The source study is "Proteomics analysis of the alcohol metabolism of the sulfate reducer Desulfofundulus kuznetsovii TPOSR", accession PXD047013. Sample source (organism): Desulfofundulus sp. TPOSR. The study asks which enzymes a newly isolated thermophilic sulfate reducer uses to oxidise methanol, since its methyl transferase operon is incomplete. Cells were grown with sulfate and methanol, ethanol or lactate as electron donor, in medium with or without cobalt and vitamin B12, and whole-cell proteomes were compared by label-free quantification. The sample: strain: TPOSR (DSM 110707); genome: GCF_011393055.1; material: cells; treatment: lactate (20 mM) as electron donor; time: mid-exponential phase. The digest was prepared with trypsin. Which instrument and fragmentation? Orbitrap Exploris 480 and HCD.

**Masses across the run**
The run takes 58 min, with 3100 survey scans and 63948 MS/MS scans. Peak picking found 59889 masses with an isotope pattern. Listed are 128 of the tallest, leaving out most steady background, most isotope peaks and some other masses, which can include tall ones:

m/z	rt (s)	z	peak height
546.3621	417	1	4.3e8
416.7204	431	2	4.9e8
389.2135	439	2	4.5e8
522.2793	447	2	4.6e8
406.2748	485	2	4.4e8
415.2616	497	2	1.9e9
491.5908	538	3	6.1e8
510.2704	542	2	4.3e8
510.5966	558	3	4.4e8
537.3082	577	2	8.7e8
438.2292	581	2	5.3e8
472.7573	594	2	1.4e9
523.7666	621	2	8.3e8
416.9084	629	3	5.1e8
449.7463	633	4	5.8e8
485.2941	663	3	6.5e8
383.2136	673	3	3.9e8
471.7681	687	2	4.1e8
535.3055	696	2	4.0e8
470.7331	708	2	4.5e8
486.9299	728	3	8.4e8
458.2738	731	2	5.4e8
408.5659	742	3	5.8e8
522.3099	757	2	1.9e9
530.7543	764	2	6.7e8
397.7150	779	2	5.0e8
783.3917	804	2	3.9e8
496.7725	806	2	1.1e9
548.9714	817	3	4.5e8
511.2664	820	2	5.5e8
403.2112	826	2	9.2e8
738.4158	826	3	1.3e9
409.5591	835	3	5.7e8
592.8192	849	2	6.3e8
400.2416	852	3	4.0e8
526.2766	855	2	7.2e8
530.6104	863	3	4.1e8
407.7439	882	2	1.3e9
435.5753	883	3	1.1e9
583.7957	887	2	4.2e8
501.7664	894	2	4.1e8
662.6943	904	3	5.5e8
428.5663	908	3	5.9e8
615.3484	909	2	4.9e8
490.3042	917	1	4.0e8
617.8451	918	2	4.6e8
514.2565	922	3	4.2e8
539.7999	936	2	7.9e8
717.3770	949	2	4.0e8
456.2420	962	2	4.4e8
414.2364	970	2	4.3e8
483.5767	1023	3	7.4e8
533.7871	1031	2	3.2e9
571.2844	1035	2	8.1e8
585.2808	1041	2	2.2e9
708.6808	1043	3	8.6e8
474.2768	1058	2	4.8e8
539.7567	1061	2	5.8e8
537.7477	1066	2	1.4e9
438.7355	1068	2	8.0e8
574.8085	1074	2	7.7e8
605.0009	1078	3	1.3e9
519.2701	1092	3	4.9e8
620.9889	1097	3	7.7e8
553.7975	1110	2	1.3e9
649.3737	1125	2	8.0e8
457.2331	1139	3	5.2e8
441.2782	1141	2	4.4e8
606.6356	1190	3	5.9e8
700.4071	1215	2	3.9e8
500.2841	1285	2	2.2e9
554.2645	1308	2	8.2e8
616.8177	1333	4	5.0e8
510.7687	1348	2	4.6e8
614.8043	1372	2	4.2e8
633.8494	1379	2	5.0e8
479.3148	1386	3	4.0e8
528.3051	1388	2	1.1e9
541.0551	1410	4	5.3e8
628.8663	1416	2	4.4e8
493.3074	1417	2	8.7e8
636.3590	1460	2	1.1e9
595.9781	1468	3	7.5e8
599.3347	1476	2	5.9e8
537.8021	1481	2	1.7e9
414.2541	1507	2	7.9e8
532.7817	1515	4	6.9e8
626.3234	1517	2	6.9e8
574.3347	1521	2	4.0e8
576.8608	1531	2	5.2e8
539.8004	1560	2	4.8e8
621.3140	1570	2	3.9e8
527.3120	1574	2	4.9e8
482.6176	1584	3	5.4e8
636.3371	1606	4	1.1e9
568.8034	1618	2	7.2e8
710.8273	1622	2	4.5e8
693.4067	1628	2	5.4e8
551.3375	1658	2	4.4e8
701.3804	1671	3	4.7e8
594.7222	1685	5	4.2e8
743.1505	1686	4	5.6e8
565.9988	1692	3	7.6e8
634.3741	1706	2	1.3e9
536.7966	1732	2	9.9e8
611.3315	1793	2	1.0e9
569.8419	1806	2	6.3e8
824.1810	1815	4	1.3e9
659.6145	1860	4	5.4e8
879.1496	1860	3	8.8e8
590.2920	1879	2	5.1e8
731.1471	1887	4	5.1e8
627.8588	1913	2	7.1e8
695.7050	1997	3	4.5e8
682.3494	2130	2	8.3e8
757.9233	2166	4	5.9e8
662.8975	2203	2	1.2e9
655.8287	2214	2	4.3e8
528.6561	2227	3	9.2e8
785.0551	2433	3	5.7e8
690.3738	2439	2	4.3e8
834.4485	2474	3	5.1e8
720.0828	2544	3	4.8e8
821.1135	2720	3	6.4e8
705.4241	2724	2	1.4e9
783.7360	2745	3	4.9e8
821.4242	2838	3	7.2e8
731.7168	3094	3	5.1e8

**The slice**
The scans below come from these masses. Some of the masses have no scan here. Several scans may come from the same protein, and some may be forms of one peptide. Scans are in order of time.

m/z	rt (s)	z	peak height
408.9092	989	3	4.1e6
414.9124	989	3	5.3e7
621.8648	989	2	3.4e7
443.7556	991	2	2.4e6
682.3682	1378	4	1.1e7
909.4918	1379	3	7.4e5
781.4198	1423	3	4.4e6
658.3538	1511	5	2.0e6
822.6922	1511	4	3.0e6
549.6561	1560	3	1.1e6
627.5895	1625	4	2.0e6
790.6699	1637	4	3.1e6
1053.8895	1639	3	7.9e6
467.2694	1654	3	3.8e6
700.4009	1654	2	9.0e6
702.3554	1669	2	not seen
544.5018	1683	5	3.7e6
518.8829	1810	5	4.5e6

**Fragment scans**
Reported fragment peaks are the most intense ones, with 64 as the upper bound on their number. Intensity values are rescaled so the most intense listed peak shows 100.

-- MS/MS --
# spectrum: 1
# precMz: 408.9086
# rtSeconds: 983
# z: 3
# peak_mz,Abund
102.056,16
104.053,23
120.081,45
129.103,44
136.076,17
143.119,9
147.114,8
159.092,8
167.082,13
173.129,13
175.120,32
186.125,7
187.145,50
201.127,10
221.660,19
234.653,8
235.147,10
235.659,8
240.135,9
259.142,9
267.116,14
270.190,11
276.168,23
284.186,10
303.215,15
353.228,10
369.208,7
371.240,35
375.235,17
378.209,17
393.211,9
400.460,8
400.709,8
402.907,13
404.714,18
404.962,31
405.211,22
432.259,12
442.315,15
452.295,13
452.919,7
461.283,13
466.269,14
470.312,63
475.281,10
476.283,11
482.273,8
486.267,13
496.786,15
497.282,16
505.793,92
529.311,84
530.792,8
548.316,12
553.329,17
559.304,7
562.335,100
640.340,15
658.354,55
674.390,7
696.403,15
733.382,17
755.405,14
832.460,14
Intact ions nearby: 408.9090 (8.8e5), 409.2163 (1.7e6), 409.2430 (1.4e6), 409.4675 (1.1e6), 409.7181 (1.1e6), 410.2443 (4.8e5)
ID: TLRVPEAT(-h2o)VTR (likely)
From: Redox-sensing transcriptional repressor Rex (rex, A0A1M6L7M0, Desulfofundulus thermosubterraneus), if the peptide is right
Peaks accounted for: y1 175.120; y2 276.168; y3 375.235; y5 529.311; y6 658.354; y7 755.405; y7 2+ 378.209; y9 2+ 505.793; y10 2+ 562.335; b3 371.240; b3 2+ 186.125; b4 470.312; b4 2+ 235.659; b5 2+ 284.186; b6 696.403; b9 2+ 475.281; y2-NH3 259.142; y6-H2O 640.340; y9-H2O 2+ 496.786; y9-NH3 2+ 497.282; y10-H2O 2+ 553.329; b3-H2O 353.228; b9-H2O 2+ 466.269; a2 187.145; a4 442.315; parent-H2O 3+ 402.907; int. RVPE 482.273; immonium E 102.056

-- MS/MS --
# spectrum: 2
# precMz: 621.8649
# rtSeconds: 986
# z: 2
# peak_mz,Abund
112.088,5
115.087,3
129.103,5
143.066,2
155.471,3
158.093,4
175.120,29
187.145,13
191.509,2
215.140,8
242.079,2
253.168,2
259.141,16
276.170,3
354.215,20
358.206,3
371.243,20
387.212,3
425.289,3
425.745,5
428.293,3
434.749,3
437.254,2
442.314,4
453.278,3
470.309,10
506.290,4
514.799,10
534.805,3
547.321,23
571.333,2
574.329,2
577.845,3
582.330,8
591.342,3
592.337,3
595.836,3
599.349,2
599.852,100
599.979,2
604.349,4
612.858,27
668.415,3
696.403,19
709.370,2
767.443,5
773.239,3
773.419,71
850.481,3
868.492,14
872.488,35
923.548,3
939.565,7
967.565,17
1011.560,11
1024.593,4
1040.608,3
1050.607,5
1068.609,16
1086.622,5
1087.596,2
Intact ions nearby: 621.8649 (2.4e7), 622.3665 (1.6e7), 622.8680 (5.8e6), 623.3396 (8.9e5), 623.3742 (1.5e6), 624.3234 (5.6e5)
ID: TLRVPEATVTR (near certain)
From: Redox-sensing transcriptional repressor Rex (rex, A0A1M6L7M0, Desulfofundulus thermosubterraneus)
Peaks accounted for: y1 175.120; y2 276.170; y5 547.321; y7 773.419; y7 2+ 387.212; y8 872.488; y9 2+ 514.799; b2 215.140; b3 371.243; b4 470.309; b6 696.403; b7 767.443; b8 868.492; b8 2+ 434.749; b9 967.565; b10 1068.609; b10 2+ 534.805; y1-NH3 158.093; y2-NH3 259.141; y3-NH3 358.206; y9-NH3 1011.560; y9-NH3 2+ 506.290; b3-NH3 354.215; b4-NH3 453.278; b8-H2O 850.481; b8-H2O 2+ 425.745; b10-H2O 1050.607; a2 187.145; a4 442.314; a6 668.415; a9 939.565; a10 1040.608; parent-H2O 2+ 612.858; immonium R-NH3 112.088

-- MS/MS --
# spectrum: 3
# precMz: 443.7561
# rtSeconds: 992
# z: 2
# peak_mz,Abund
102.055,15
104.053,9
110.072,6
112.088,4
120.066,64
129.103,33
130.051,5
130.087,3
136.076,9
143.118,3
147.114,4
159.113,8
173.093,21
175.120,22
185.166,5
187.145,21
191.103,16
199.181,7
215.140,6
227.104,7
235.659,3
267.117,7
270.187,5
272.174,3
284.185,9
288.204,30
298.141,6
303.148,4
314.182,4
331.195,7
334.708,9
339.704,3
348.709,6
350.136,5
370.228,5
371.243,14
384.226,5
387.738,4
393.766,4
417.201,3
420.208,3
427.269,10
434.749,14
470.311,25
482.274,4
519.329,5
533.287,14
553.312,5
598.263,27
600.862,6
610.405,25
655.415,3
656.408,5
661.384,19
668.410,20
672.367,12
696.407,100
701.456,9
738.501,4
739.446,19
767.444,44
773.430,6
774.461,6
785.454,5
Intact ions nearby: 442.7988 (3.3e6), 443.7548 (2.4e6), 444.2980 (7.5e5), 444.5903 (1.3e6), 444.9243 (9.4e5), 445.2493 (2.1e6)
Compared with scan 2, the neutral mass is about 356.22 Da lighter. Recurring here: scan 2's b2, b3, b4, b6 and b7. Moved by the same mass: scan 2's y5 to 191.103 (y2 here), y7 to 417.201 (y4 here).
ID: TLRVPEAT (near certain)
From: Redox-sensing transcriptional repressor Rex (rex, A0A1M6L7M0, Desulfofundulus thermosubterraneus)
Peaks accounted for: y1 120.066; y2 191.103; y4 417.201; y6 672.367; y7 785.454; b2 215.140; b3 371.243; b4 470.311; b4 2+ 235.659; b5 2+ 284.185; b6 696.407; b6 2+ 348.709; b7 767.444; b7 2+ 384.226; y1-H2O 102.055; y2-H2O 173.093; b6-H2O 2+ 339.704; a2 187.145; a6 668.410; a7 739.446; parent-H2O 2+ 434.749; int. PE 227.104; int. PEA 298.141; int. RVPE 482.274; immonium R-NH3 112.088

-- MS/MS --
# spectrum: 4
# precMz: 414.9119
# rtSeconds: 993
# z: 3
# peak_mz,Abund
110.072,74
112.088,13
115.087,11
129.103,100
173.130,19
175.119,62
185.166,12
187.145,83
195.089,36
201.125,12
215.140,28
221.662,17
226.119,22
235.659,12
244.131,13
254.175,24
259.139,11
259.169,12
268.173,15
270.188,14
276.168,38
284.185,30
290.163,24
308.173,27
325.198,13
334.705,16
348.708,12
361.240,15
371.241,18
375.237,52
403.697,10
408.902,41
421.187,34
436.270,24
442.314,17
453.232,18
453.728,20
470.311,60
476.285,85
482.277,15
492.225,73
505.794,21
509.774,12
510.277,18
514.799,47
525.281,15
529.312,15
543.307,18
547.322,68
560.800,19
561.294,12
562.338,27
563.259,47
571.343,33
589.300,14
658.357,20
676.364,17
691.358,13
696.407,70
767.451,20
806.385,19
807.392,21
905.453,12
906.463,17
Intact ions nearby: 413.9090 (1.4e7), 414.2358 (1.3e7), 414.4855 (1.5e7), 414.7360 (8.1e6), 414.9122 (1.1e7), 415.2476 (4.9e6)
The same neutral mass as scan 2, at another charge and at about the same time. Shared peaks include scan 2's b3, b4, b6, b7, y1, y2, y5 and y9 2+.
ID: TLRVPEATVTR (near certain)
From: Redox-sensing transcriptional repressor Rex (rex, A0A1M6L7M0, Desulfofundulus thermosubterraneus)
Peaks accounted for: y1 175.119; y2 276.168; y3 375.237; y4 476.285; y5 547.322; y6 676.364; y9 2+ 514.799; y10 2+ 571.343; b2 215.140; b3 371.241; b4 470.311; b4 2+ 235.659; b5 2+ 284.185; b6 696.407; b6 2+ 348.708; b7 767.451; y2-NH3 259.139; y5-H2O 529.312; y6-H2O 658.357; y9-H2O 2+ 505.794; y10-H2O 2+ 562.338; a2 187.145; a4 442.314; int. TV-CO 173.130; int. TV 201.125; int. RVPE 482.277; immonium R-NH3 112.088
Apparently also in the isolation window: HGLKVTLVDKAAMDR, charge 4, m/z 414.23; its peaks: b2 195.089; b3 308.173; y3 421.187; b4 436.270; y4 492.225; y5 563.259; y6 691.358; y7 806.385; y8 905.453

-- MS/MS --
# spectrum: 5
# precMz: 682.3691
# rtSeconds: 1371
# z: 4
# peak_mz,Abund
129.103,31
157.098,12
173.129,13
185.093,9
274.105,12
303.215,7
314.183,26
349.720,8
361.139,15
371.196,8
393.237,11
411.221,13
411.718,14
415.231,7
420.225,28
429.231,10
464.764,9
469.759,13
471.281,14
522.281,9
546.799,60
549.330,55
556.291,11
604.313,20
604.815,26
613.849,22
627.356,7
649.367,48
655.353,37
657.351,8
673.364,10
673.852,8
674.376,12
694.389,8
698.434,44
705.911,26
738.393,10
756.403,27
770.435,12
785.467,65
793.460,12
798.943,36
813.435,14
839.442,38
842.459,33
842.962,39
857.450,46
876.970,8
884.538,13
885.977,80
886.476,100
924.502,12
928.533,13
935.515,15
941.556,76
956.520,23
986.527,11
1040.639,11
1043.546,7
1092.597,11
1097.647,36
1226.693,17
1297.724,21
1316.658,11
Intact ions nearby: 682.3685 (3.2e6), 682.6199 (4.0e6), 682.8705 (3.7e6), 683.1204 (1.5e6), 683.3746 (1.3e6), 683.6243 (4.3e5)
ID: LDRNGVTTVSSGEIAEGVGVSPAQVRK (near certain)
From: Redox-sensing transcriptional repressor Rex (rex, A0A1M6L7M0, Desulfofundulus thermosubterraneus)
Peaks accounted for: y2 303.215; y6 698.434; y6 2+ 349.720; y7 785.467; y7 2+ 393.237; y8 884.538; y9 941.556; y9 2+ 471.281; y10 1040.639; y11 1097.647; y11 2+ 549.330; y12 1226.693; y12 2+ 613.849; y13 1297.724; y13 2+ 649.367; y14 2+ 705.911; y15 2+ 770.435; y16 2+ 798.943; y17 2+ 842.459; y18 2+ 885.977; y19 2+ 935.515; b5 556.291; b6 655.353; b7 756.403; b8 857.450; b8 2+ 429.231; b9 956.520; b10 1043.546; b10 2+ 522.281; b13 1316.658; y1-H2O 129.103; y18-H2O 2+ 876.970; b7-H2O 738.393; b8-H2O 839.442; b8-H2O 2+ 420.225; b9-H2O 2+ 469.759; a6 627.356; int. GV 157.098; int. SP 185.093; int. SGE 274.105; int. SSGE 361.139; int. GEIA 371.196; y17 2+ M+1 842.962; y18 2+ M+1 886.476

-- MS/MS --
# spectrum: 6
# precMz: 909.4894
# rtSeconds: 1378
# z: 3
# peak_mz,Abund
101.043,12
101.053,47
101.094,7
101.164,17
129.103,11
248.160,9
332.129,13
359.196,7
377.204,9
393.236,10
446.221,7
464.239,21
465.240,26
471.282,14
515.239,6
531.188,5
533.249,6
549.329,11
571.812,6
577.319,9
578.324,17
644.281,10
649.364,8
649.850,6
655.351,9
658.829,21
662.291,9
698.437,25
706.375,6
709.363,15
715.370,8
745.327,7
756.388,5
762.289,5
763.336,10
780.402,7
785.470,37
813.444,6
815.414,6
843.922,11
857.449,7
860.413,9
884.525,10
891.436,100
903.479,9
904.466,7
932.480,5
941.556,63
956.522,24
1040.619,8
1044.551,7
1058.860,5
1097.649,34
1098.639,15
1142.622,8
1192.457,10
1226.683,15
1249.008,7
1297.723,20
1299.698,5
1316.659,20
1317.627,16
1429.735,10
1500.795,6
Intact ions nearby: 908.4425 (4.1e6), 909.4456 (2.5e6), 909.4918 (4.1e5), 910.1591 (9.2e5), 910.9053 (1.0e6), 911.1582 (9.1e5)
The same neutral mass as scan 5, in a different charge state and at about the same time. Shared peaks include scan 5's y9, y9 2+, y10, y11, y11 2+, y12, y13 and y13 2+.
ID: LDRNGVTTVSSGEIAEGVGVSPAQVRK (near certain)
From: Redox-sensing transcriptional repressor Rex (rex, A0A1M6L7M0, Desulfofundulus thermosubterraneus)
Peaks accounted for: y6 698.437; y7 785.470; y7 2+ 393.236; y8 884.525; y9 941.556; y9 2+ 471.282; y10 1040.619; y11 1097.649; y11 2+ 549.329; y12 1226.683; y13 1297.723; y13 2+ 649.364; b6 655.351; b7 756.388; b8 857.449; b9 956.522; b13 1316.659; b13 2+ 658.829; b14 1429.735; b14 2+ 715.370; b15 1500.795; b16 2+ 815.414; b17 2+ 843.922; y1-H2O 129.103; b14-H2O 2+ 706.375; parent-H2O 3+ 903.479; int. GVTT 359.196

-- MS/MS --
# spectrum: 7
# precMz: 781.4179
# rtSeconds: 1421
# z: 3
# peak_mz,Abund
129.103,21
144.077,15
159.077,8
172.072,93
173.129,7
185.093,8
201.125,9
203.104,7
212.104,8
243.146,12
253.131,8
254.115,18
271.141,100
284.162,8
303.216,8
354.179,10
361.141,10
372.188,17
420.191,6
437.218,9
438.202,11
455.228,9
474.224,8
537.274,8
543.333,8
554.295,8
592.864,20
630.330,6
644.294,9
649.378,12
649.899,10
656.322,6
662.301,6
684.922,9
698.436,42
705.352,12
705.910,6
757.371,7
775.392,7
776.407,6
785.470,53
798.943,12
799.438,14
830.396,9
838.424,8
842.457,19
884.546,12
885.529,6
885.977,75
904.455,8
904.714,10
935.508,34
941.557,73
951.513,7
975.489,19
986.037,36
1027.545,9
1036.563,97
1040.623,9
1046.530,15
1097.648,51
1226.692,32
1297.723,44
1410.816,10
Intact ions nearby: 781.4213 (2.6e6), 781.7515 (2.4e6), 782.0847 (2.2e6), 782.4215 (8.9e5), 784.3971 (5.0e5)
Against scan 6, the neutral mass is about 384.21 Da lighter. Recurring here: that scan's y6, y7, y9, y10, y11, y12 and y13. Shifted by that mass: scan 6's b6 to 271.141 (b3 here).
ID: NGVTTVSSGEIAEGVGVSPAQVRK (near certain)
From: Redox-sensing transcriptional repressor Rex (rex, A0A1M6L7M0, Desulfofundulus thermosubterraneus)
Peaks accounted for: y2 303.216; y6 698.436; y7 785.470; y8 884.546; y9 941.557; y10 1040.623; y11 1097.648; y12 1226.692; y13 1297.723; y14 1410.816; y14 2+ 705.910; y16 2+ 798.943; y17 2+ 842.457; y18 2+ 885.977; y19 2+ 935.508; y20 2+ 986.037; y21 2+ 1036.563; b2 172.072; b3 271.141; b4 372.188; y1-H2O 129.103; y21-H2O 2+ 1027.545; b3-H2O 253.131; b3-NH3 254.115; b4-H2O 354.179; b5-H2O 455.228; b6-H2O 554.295; a2 144.077; a3 243.146; int. VT-CO 173.129; int. SP 185.093; int. VT 201.125; int. TT 203.104; int. VSP 284.162; y16 2+ M+1 799.438

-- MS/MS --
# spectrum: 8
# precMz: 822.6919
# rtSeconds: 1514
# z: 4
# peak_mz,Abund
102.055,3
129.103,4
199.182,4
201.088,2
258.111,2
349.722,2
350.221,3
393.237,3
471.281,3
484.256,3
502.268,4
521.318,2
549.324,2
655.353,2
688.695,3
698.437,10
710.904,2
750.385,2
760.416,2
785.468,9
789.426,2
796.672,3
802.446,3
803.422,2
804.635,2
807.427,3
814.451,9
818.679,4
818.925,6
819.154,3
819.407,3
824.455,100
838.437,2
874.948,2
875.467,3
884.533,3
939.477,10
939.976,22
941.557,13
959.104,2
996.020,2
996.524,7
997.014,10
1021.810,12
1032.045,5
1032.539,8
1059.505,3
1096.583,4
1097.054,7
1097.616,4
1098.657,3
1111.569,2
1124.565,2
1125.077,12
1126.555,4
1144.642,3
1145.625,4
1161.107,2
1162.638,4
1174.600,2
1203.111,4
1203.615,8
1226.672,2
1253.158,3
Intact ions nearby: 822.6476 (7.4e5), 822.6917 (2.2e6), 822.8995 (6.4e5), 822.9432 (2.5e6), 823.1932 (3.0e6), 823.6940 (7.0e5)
Compared with scan 5, the neutral mass is about 561.29 Da heavier. The peaks in common include that scan's y6 2+, y7, y7 2+, y8, y9, y9 2+, y11 2+ and y12.
ID: YLERLDRNGVTTVSSGEIAEGVGVSPAQVRK (very likely)
From: Redox-sensing transcriptional repressor Rex (rex, A0A1M6L7M0, Desulfofundulus thermosubterraneus)
Peaks accounted for: y6 698.437; y6 2+ 349.722; y7 785.468; y7 2+ 393.237; y8 884.533; y9 941.557; y9 2+ 471.281; y11 2+ 549.324; y12 1226.672; b16 2+ 874.948; b17 2+ 939.477; b18 2+ 996.020; b21 2+ 1124.565; y1-H2O 129.103; parent 3+ 1096.583; immonium E 102.055; b17 2+ M+1 939.976

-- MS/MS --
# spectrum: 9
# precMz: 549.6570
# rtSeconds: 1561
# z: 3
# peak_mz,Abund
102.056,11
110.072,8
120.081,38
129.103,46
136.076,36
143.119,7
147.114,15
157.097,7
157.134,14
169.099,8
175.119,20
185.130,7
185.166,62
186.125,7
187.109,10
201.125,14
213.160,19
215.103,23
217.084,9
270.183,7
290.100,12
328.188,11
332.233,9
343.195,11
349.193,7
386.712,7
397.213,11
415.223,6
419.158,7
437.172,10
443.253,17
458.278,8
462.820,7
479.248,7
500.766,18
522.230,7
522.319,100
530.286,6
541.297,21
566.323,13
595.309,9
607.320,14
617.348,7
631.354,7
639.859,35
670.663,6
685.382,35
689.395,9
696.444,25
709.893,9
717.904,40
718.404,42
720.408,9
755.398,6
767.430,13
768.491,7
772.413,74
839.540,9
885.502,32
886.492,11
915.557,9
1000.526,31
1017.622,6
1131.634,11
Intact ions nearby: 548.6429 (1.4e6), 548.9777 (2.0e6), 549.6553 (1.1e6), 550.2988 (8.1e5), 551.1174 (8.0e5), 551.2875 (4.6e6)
ID: IVGVFDNDLTKIGKK (near certain)
From: Redox-sensing transcriptional repressor Rex (rex, A0A1M6L7M0, Desulfofundulus thermosubterraneus)
Peaks accounted for: y1 147.114; y3 332.233; y10 1131.634; y10 2+ 566.323; y11 2+ 639.859; y12 2+ 689.395; y13 2+ 717.904; y14 2+ 767.430; b2 213.160; b3 270.183; b6 631.354; y1-H2O 129.103; a2 185.166; immonium F 120.081; y13 2+ M+1 718.404

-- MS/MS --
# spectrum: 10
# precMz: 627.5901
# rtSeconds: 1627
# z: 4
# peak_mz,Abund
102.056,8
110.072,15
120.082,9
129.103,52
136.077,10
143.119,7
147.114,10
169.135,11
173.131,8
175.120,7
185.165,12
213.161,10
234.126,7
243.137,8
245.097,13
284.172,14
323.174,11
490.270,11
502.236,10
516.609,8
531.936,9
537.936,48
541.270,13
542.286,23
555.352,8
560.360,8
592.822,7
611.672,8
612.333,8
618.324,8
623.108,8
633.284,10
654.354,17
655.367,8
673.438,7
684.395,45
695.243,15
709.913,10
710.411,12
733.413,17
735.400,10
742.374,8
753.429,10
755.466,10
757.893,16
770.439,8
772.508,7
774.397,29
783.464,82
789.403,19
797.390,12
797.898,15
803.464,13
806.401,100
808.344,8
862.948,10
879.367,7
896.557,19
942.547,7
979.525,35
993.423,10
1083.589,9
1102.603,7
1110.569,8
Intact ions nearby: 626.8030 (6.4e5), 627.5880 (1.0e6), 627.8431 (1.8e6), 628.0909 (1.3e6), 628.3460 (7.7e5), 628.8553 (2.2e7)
ID: KIAELEVLPM(ox)EKMPEVIQEHK (very likely) / KIAELEVLPMEKM(ox)PEVIQEHK (long shot)
Positional isomers that this scan does not fully resolve.
From: Redox-sensing transcriptional repressor Rex (rex, A0A1M6L7M0, Desulfofundulus thermosubterraneus)
Peaks accounted for (top candidate): y1 147.114; y2 284.172; y4 541.270; y5 654.354; y6 753.429; y8 979.525; y8 2+ 490.270; y9 1110.569; y13 2+ 806.401; y13 3+ 537.936; y14 2+ 862.948; b5 555.352; b6 684.395; b7 783.464; b8 896.557; y1-H2O 129.103; y13-CH4SO 2+ 774.397; y13-H2O 2+ 797.390; a7 755.466; int. VL-CO 185.165; int. VL 213.161; int. EL 243.137; int. PM(ox) 245.097; int. PM(ox)EK 502.236; immonium E 102.056; immonium H 110.072; y13-H2O 2+ M+1 797.898

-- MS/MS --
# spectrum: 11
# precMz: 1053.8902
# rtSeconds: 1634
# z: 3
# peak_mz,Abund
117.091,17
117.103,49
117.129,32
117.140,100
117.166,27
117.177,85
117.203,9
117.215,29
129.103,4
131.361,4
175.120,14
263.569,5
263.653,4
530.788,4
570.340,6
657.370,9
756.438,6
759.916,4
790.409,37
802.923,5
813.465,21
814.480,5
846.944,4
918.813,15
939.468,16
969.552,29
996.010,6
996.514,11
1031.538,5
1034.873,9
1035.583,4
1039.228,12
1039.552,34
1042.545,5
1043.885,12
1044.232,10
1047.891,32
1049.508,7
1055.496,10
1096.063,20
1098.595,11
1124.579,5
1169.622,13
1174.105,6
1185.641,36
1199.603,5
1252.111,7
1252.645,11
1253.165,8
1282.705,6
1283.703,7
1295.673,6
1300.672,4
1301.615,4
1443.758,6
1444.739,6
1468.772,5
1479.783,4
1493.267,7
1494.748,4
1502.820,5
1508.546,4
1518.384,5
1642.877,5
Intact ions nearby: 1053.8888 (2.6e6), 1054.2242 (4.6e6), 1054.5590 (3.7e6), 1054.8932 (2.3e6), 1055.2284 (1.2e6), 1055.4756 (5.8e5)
Against scan 8, this peptide measures about 128.09 Da lighter. Shared peaks include scan 8's b17 2+, b18 2+ and b21 2+. Moved by the same mass: that scan's y6 to 570.340 (y5 here), y7 to 657.370 (y6 here), y8 to 756.438 (y7 here), y9 to 813.465 (y8 here), y12 to 1098.595 (y11 here).
ID: YLERLDRNGVTTVSSGEIAEGVGVSPAQVR (near certain)
From: Redox-sensing transcriptional repressor Rex (rex, A0A1M6L7M0, Desulfofundulus thermosubterraneus)
Peaks accounted for: y1 175.120; y5 570.340; y6 657.370; y7 756.438; y8 813.465; y10 969.552; y11 1098.595; y12 1169.622; y13 1282.705; y15 1468.772; y24 2+ 1185.641; b6 790.409; b8 2+ 530.788; b14 2+ 802.923; b17 2+ 939.468; b18 2+ 996.010; b19 2+ 1031.538; b20 2+ 1096.063; b21 2+ 1124.579; b22 2+ 1174.105; b25 2+ 1295.673; b28 2+ 1443.758; b29 2+ 1493.267; b8-H2O 1042.545; b10-NH3 1199.603; b11-NH3 1300.672; parent-H2O 3+ 1047.891; b18 2+ M+1 996.514; y13 M+1 1283.703

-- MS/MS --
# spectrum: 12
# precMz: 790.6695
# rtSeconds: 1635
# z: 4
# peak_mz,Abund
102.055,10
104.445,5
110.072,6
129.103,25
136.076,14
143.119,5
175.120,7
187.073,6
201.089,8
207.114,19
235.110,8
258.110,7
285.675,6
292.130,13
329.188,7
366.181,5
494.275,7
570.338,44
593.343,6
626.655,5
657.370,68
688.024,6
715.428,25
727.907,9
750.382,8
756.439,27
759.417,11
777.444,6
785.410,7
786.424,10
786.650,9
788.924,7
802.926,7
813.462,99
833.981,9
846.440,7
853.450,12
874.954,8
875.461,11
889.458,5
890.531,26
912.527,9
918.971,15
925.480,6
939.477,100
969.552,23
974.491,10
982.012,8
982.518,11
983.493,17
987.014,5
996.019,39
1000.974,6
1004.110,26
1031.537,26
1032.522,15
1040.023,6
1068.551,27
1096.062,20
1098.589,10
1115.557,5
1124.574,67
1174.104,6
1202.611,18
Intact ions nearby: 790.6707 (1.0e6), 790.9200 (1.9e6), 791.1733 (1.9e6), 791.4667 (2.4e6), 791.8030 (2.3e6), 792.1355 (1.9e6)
Same neutral mass as scan 11, in a different charge state and at about the same time. The peaks in common include that scan's b22 2+, y1, y5, y6, y7, y8, y10 and y11.
ID: YLERLDRNGVTTVSSGEIAEGVGVSPAQVR (very likely)
From: Redox-sensing transcriptional repressor Rex (rex, A0A1M6L7M0, Desulfofundulus thermosubterraneus)
Peaks accounted for: y1 175.120; y5 570.338; y5 2+ 285.675; y6 657.370; y6 2+ 329.188; y7 756.439; y8 813.462; y9 912.527; y10 969.552; y11 1098.589; b13 2+ 759.417; b14 2+ 802.926; b15 2+ 846.440; b16 2+ 874.954; b17 2+ 939.477; b17 3+ 626.655; b18 2+ 996.019; b19 2+ 1031.537; b19 3+ 688.024; b20 2+ 1096.062; b21 2+ 1124.574; b22 2+ 1174.104; b23 2+ 1202.611; b18-H2O 2+ 987.014; b21-H2O 2+ 1115.557; int. GE 187.073; int. AE 201.089; int. AEG 258.110; immonium E 102.055; immonium Y 136.076; b16 2+ M+1 875.461

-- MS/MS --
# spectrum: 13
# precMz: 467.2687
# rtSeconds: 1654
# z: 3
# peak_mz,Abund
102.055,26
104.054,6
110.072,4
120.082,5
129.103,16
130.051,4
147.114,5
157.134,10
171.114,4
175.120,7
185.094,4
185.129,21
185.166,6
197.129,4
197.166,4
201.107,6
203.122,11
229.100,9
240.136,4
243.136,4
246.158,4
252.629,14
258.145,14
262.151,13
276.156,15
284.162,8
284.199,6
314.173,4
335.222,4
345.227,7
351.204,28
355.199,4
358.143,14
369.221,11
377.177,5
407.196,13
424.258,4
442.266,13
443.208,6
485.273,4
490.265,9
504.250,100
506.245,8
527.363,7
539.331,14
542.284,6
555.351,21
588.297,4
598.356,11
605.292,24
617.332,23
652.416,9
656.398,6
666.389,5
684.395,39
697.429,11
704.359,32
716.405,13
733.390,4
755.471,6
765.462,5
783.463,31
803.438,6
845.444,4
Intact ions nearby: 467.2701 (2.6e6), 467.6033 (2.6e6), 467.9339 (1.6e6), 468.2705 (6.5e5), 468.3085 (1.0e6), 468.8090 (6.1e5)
Relative to scan 10, the neutral mass is about 1107.55 Da lighter. Recurring here: scan 10's b5, b6, b7 and y1. Moved by the same mass, divided by the ion's charge: scan 10's y13 2+ to 252.629 (y4 2+ here).
ID: KIAELEVLPMEK (near certain)
From: Redox-sensing transcriptional repressor Rex (rex, A0A1M6L7M0, Desulfofundulus thermosubterraneus)
Peaks accounted for: y1 147.114; y2 276.156; y3 407.196; y4 504.250; y4 2+ 252.629; y5 617.332; y6 716.405; y7 845.444; b4 442.266; b5 555.351; b6 684.395; b7 783.463; y1-H2O 129.103; y2-H2O 258.145; b4-H2O 424.258; b6-H2O 666.389; a6 656.398; a7 755.471; int. IA-CO 157.134; int. IA 185.129; int. PM-CO 201.107; int. PM 229.100; int. EL 243.136; int. IAE 314.173; int. PME 358.143; immonium E 102.055; immonium M 104.054

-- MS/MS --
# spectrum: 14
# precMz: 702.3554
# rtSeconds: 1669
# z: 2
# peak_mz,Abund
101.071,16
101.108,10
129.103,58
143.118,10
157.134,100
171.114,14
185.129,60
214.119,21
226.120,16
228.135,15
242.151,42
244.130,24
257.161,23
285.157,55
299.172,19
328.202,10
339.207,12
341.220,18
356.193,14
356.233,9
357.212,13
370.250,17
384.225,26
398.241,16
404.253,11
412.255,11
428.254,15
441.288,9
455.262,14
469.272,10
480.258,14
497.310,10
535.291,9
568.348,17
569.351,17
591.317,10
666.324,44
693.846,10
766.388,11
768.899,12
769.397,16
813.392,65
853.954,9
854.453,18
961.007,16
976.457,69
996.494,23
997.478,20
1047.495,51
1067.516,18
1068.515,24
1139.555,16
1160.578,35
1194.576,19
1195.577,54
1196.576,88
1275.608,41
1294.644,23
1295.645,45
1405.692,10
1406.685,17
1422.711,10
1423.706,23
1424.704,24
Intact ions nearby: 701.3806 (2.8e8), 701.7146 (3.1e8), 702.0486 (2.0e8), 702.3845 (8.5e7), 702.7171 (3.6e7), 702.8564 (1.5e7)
ID: KDLAYFGEFGTR (near certain)
From: Redox-sensing transcriptional repressor Rex (rex, A0A1M6L7M0, Desulfofundulus thermosubterraneus)
Peaks accounted for: y4 480.258; y6 666.324; y7 813.392; y8 976.457; y9 1047.495; y10 1160.578; y11 1275.608; b2 244.130; b3 357.212; b4 428.254; b5 591.317; b2-H2O 226.120; b3-H2O 339.207; a1 101.108; parent-NH3 2+ 693.846
Apparently also in the isolation window: LAGGVAVIQVGAATETEMKEK, charge 3, m/z 701.38; its peaks: b2 185.129; b3 242.151; b4 299.172; b5 398.241; y3 404.253; y4 535.291; b7 568.348; y11 1194.576

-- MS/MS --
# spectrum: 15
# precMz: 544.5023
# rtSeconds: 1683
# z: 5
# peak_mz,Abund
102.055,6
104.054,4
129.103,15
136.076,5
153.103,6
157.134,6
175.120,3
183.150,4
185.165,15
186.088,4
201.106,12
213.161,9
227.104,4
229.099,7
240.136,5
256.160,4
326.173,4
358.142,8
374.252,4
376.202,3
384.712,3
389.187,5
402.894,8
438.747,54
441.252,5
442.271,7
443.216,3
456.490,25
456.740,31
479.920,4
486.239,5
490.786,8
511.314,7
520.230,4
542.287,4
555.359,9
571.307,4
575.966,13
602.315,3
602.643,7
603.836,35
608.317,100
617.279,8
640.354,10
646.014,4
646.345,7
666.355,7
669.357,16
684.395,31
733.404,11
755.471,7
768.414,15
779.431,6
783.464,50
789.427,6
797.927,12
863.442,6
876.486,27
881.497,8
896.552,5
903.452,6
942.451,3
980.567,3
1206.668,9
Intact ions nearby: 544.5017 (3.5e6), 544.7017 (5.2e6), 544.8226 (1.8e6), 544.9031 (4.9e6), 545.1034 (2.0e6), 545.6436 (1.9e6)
Relative to scan 13, the neutral mass is about 1318.69 Da heavier. Shared peaks include scan 13's b4, b5, b6 and b7.
ID: KIAELEVLPMEKMPEVIQEHKAR (near certain)
From: Redox-sensing transcriptional repressor Rex (rex, A0A1M6L7M0, Desulfofundulus thermosubterraneus)
Peaks accounted for: y1 175.120; y3 374.252; y4 511.314; y4 2+ 256.160; y5 640.354; y6 768.414; y6 2+ 384.712; y7 881.497; y7 2+ 441.252; y8 980.567; y8 2+ 490.786; y10 1206.668; y10 2+ 603.836; y10 3+ 402.894; y11 2+ 669.357; y12 2+ 733.404; y13 2+ 797.927; y14 2+ 863.442; y14 3+ 575.966; y15 3+ 608.317; y16 3+ 646.014; b4 442.271; b5 555.359; b6 684.395; b7 783.464; b8 896.552; y6-NH3 2+ 376.202; y15-NH3 2+ 903.452; a7 755.471; int. VL-CO 185.165; int. PM-CO 201.106; int. VL 213.161; int. PE 227.104; int. PM 229.099; int. PEV 326.173; int. PME 358.142; int. MEK 389.187; int. AELE 443.216; int. PMEK 486.239; int. MEKM 520.230; int. PMEKM 617.279; immonium E 102.055; immonium M 104.054; y16 3+ M+1 646.345

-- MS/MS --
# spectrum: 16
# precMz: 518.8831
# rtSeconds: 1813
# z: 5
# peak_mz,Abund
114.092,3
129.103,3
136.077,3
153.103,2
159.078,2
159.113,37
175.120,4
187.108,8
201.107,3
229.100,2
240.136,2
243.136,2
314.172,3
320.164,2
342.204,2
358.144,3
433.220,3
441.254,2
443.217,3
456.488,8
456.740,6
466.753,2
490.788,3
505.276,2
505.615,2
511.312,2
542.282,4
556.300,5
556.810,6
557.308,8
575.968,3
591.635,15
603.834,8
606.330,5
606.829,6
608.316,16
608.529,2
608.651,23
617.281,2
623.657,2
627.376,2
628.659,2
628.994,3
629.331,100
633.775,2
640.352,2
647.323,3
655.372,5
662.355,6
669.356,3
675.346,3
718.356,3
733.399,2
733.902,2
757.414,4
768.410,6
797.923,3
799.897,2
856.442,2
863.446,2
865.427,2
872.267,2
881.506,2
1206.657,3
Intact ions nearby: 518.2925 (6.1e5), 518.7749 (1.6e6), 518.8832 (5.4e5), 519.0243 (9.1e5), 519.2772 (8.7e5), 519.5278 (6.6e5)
Against scan 15, this peptide measures about 128.10 Da lighter. Shared peaks include scan 15's y10, y10 2+, y11 2+, y12 2+, y13 2+, y14 2+, y14 3+ and y15 3+. Shifted by that mass: scan 15's b4 to 314.172 (b3 here), b6 to 556.300 (b5 here), b7 to 655.372 (b6 here).
ID: IAELEVLPMEKMPEVIQEHKAR (near certain)
From: Redox-sensing transcriptional repressor Rex (rex, A0A1M6L7M0, Desulfofundulus thermosubterraneus)
Peaks accounted for: y1 175.120; y4 511.312; y5 640.352; y6 768.410; y7 881.506; y7 2+ 441.254; y8 2+ 490.788; y10 1206.657; y10 2+ 603.834; y11 2+ 669.356; y12 2+ 733.399; y13 2+ 797.923; y14 2+ 863.446; y14 3+ 575.968; y15 3+ 608.316; b3 314.172; b5 556.300; b6 655.372; a6 627.376; y15 3+ M+1 608.651; y12 2+ M+1 733.902

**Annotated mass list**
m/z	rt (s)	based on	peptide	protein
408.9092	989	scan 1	TLRVPEAT(-h2o)VTR (uncertain)	rex, if the peptide is right
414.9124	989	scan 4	TLRVPEATVTR	rex
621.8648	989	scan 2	TLRVPEATVTR	rex
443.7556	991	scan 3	TLRVPEAT	rex
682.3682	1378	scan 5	LDRNGVTTVSSGEIAEGVGVSPAQVRK	rex
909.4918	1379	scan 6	LDRNGVTTVSSGEIAEGVGVSPAQVRK	rex
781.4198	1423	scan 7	NGVTTVSSGEIAEGVGVSPAQVRK	rex
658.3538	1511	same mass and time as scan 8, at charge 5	YLERLDRNGVTTVSSGEIAEGVGVSPAQVRK	rex
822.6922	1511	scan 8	YLERLDRNGVTTVSSGEIAEGVGVSPAQVRK	rex
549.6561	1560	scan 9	IVGVFDNDLTKIGKK	rex
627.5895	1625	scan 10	KIAELEVLPM(ox)EKMPEVIQEHK (site uncertain)	rex
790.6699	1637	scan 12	YLERLDRNGVTTVSSGEIAEGVGVSPAQVR	rex
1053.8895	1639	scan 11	YLERLDRNGVTTVSSGEIAEGVGVSPAQVR	rex
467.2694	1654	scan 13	KIAELEVLPMEK	rex
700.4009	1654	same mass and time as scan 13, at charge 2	KIAELEVLPMEK	rex
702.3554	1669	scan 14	KDLAYFGEFGTR	rex
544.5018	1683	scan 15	KIAELEVLPMEKMPEVIQEHKAR	rex
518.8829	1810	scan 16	IAELEVLPMEKMPEVIQEHKAR	rex

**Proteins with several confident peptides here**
- Scans 2, 3, 4, 5, 6, 7, 8, 9, 10, 11, 12, 13, 14, 15 and 16: 12 peptides of Redox-sensing transcriptional repressor Rex (rex, A0A1M6L7M0, Desulfofundulus thermosubterraneus). These scans cover residues 3-13, 20-61 and 111-147 of its 213 residues. Scan 1 may belong here too.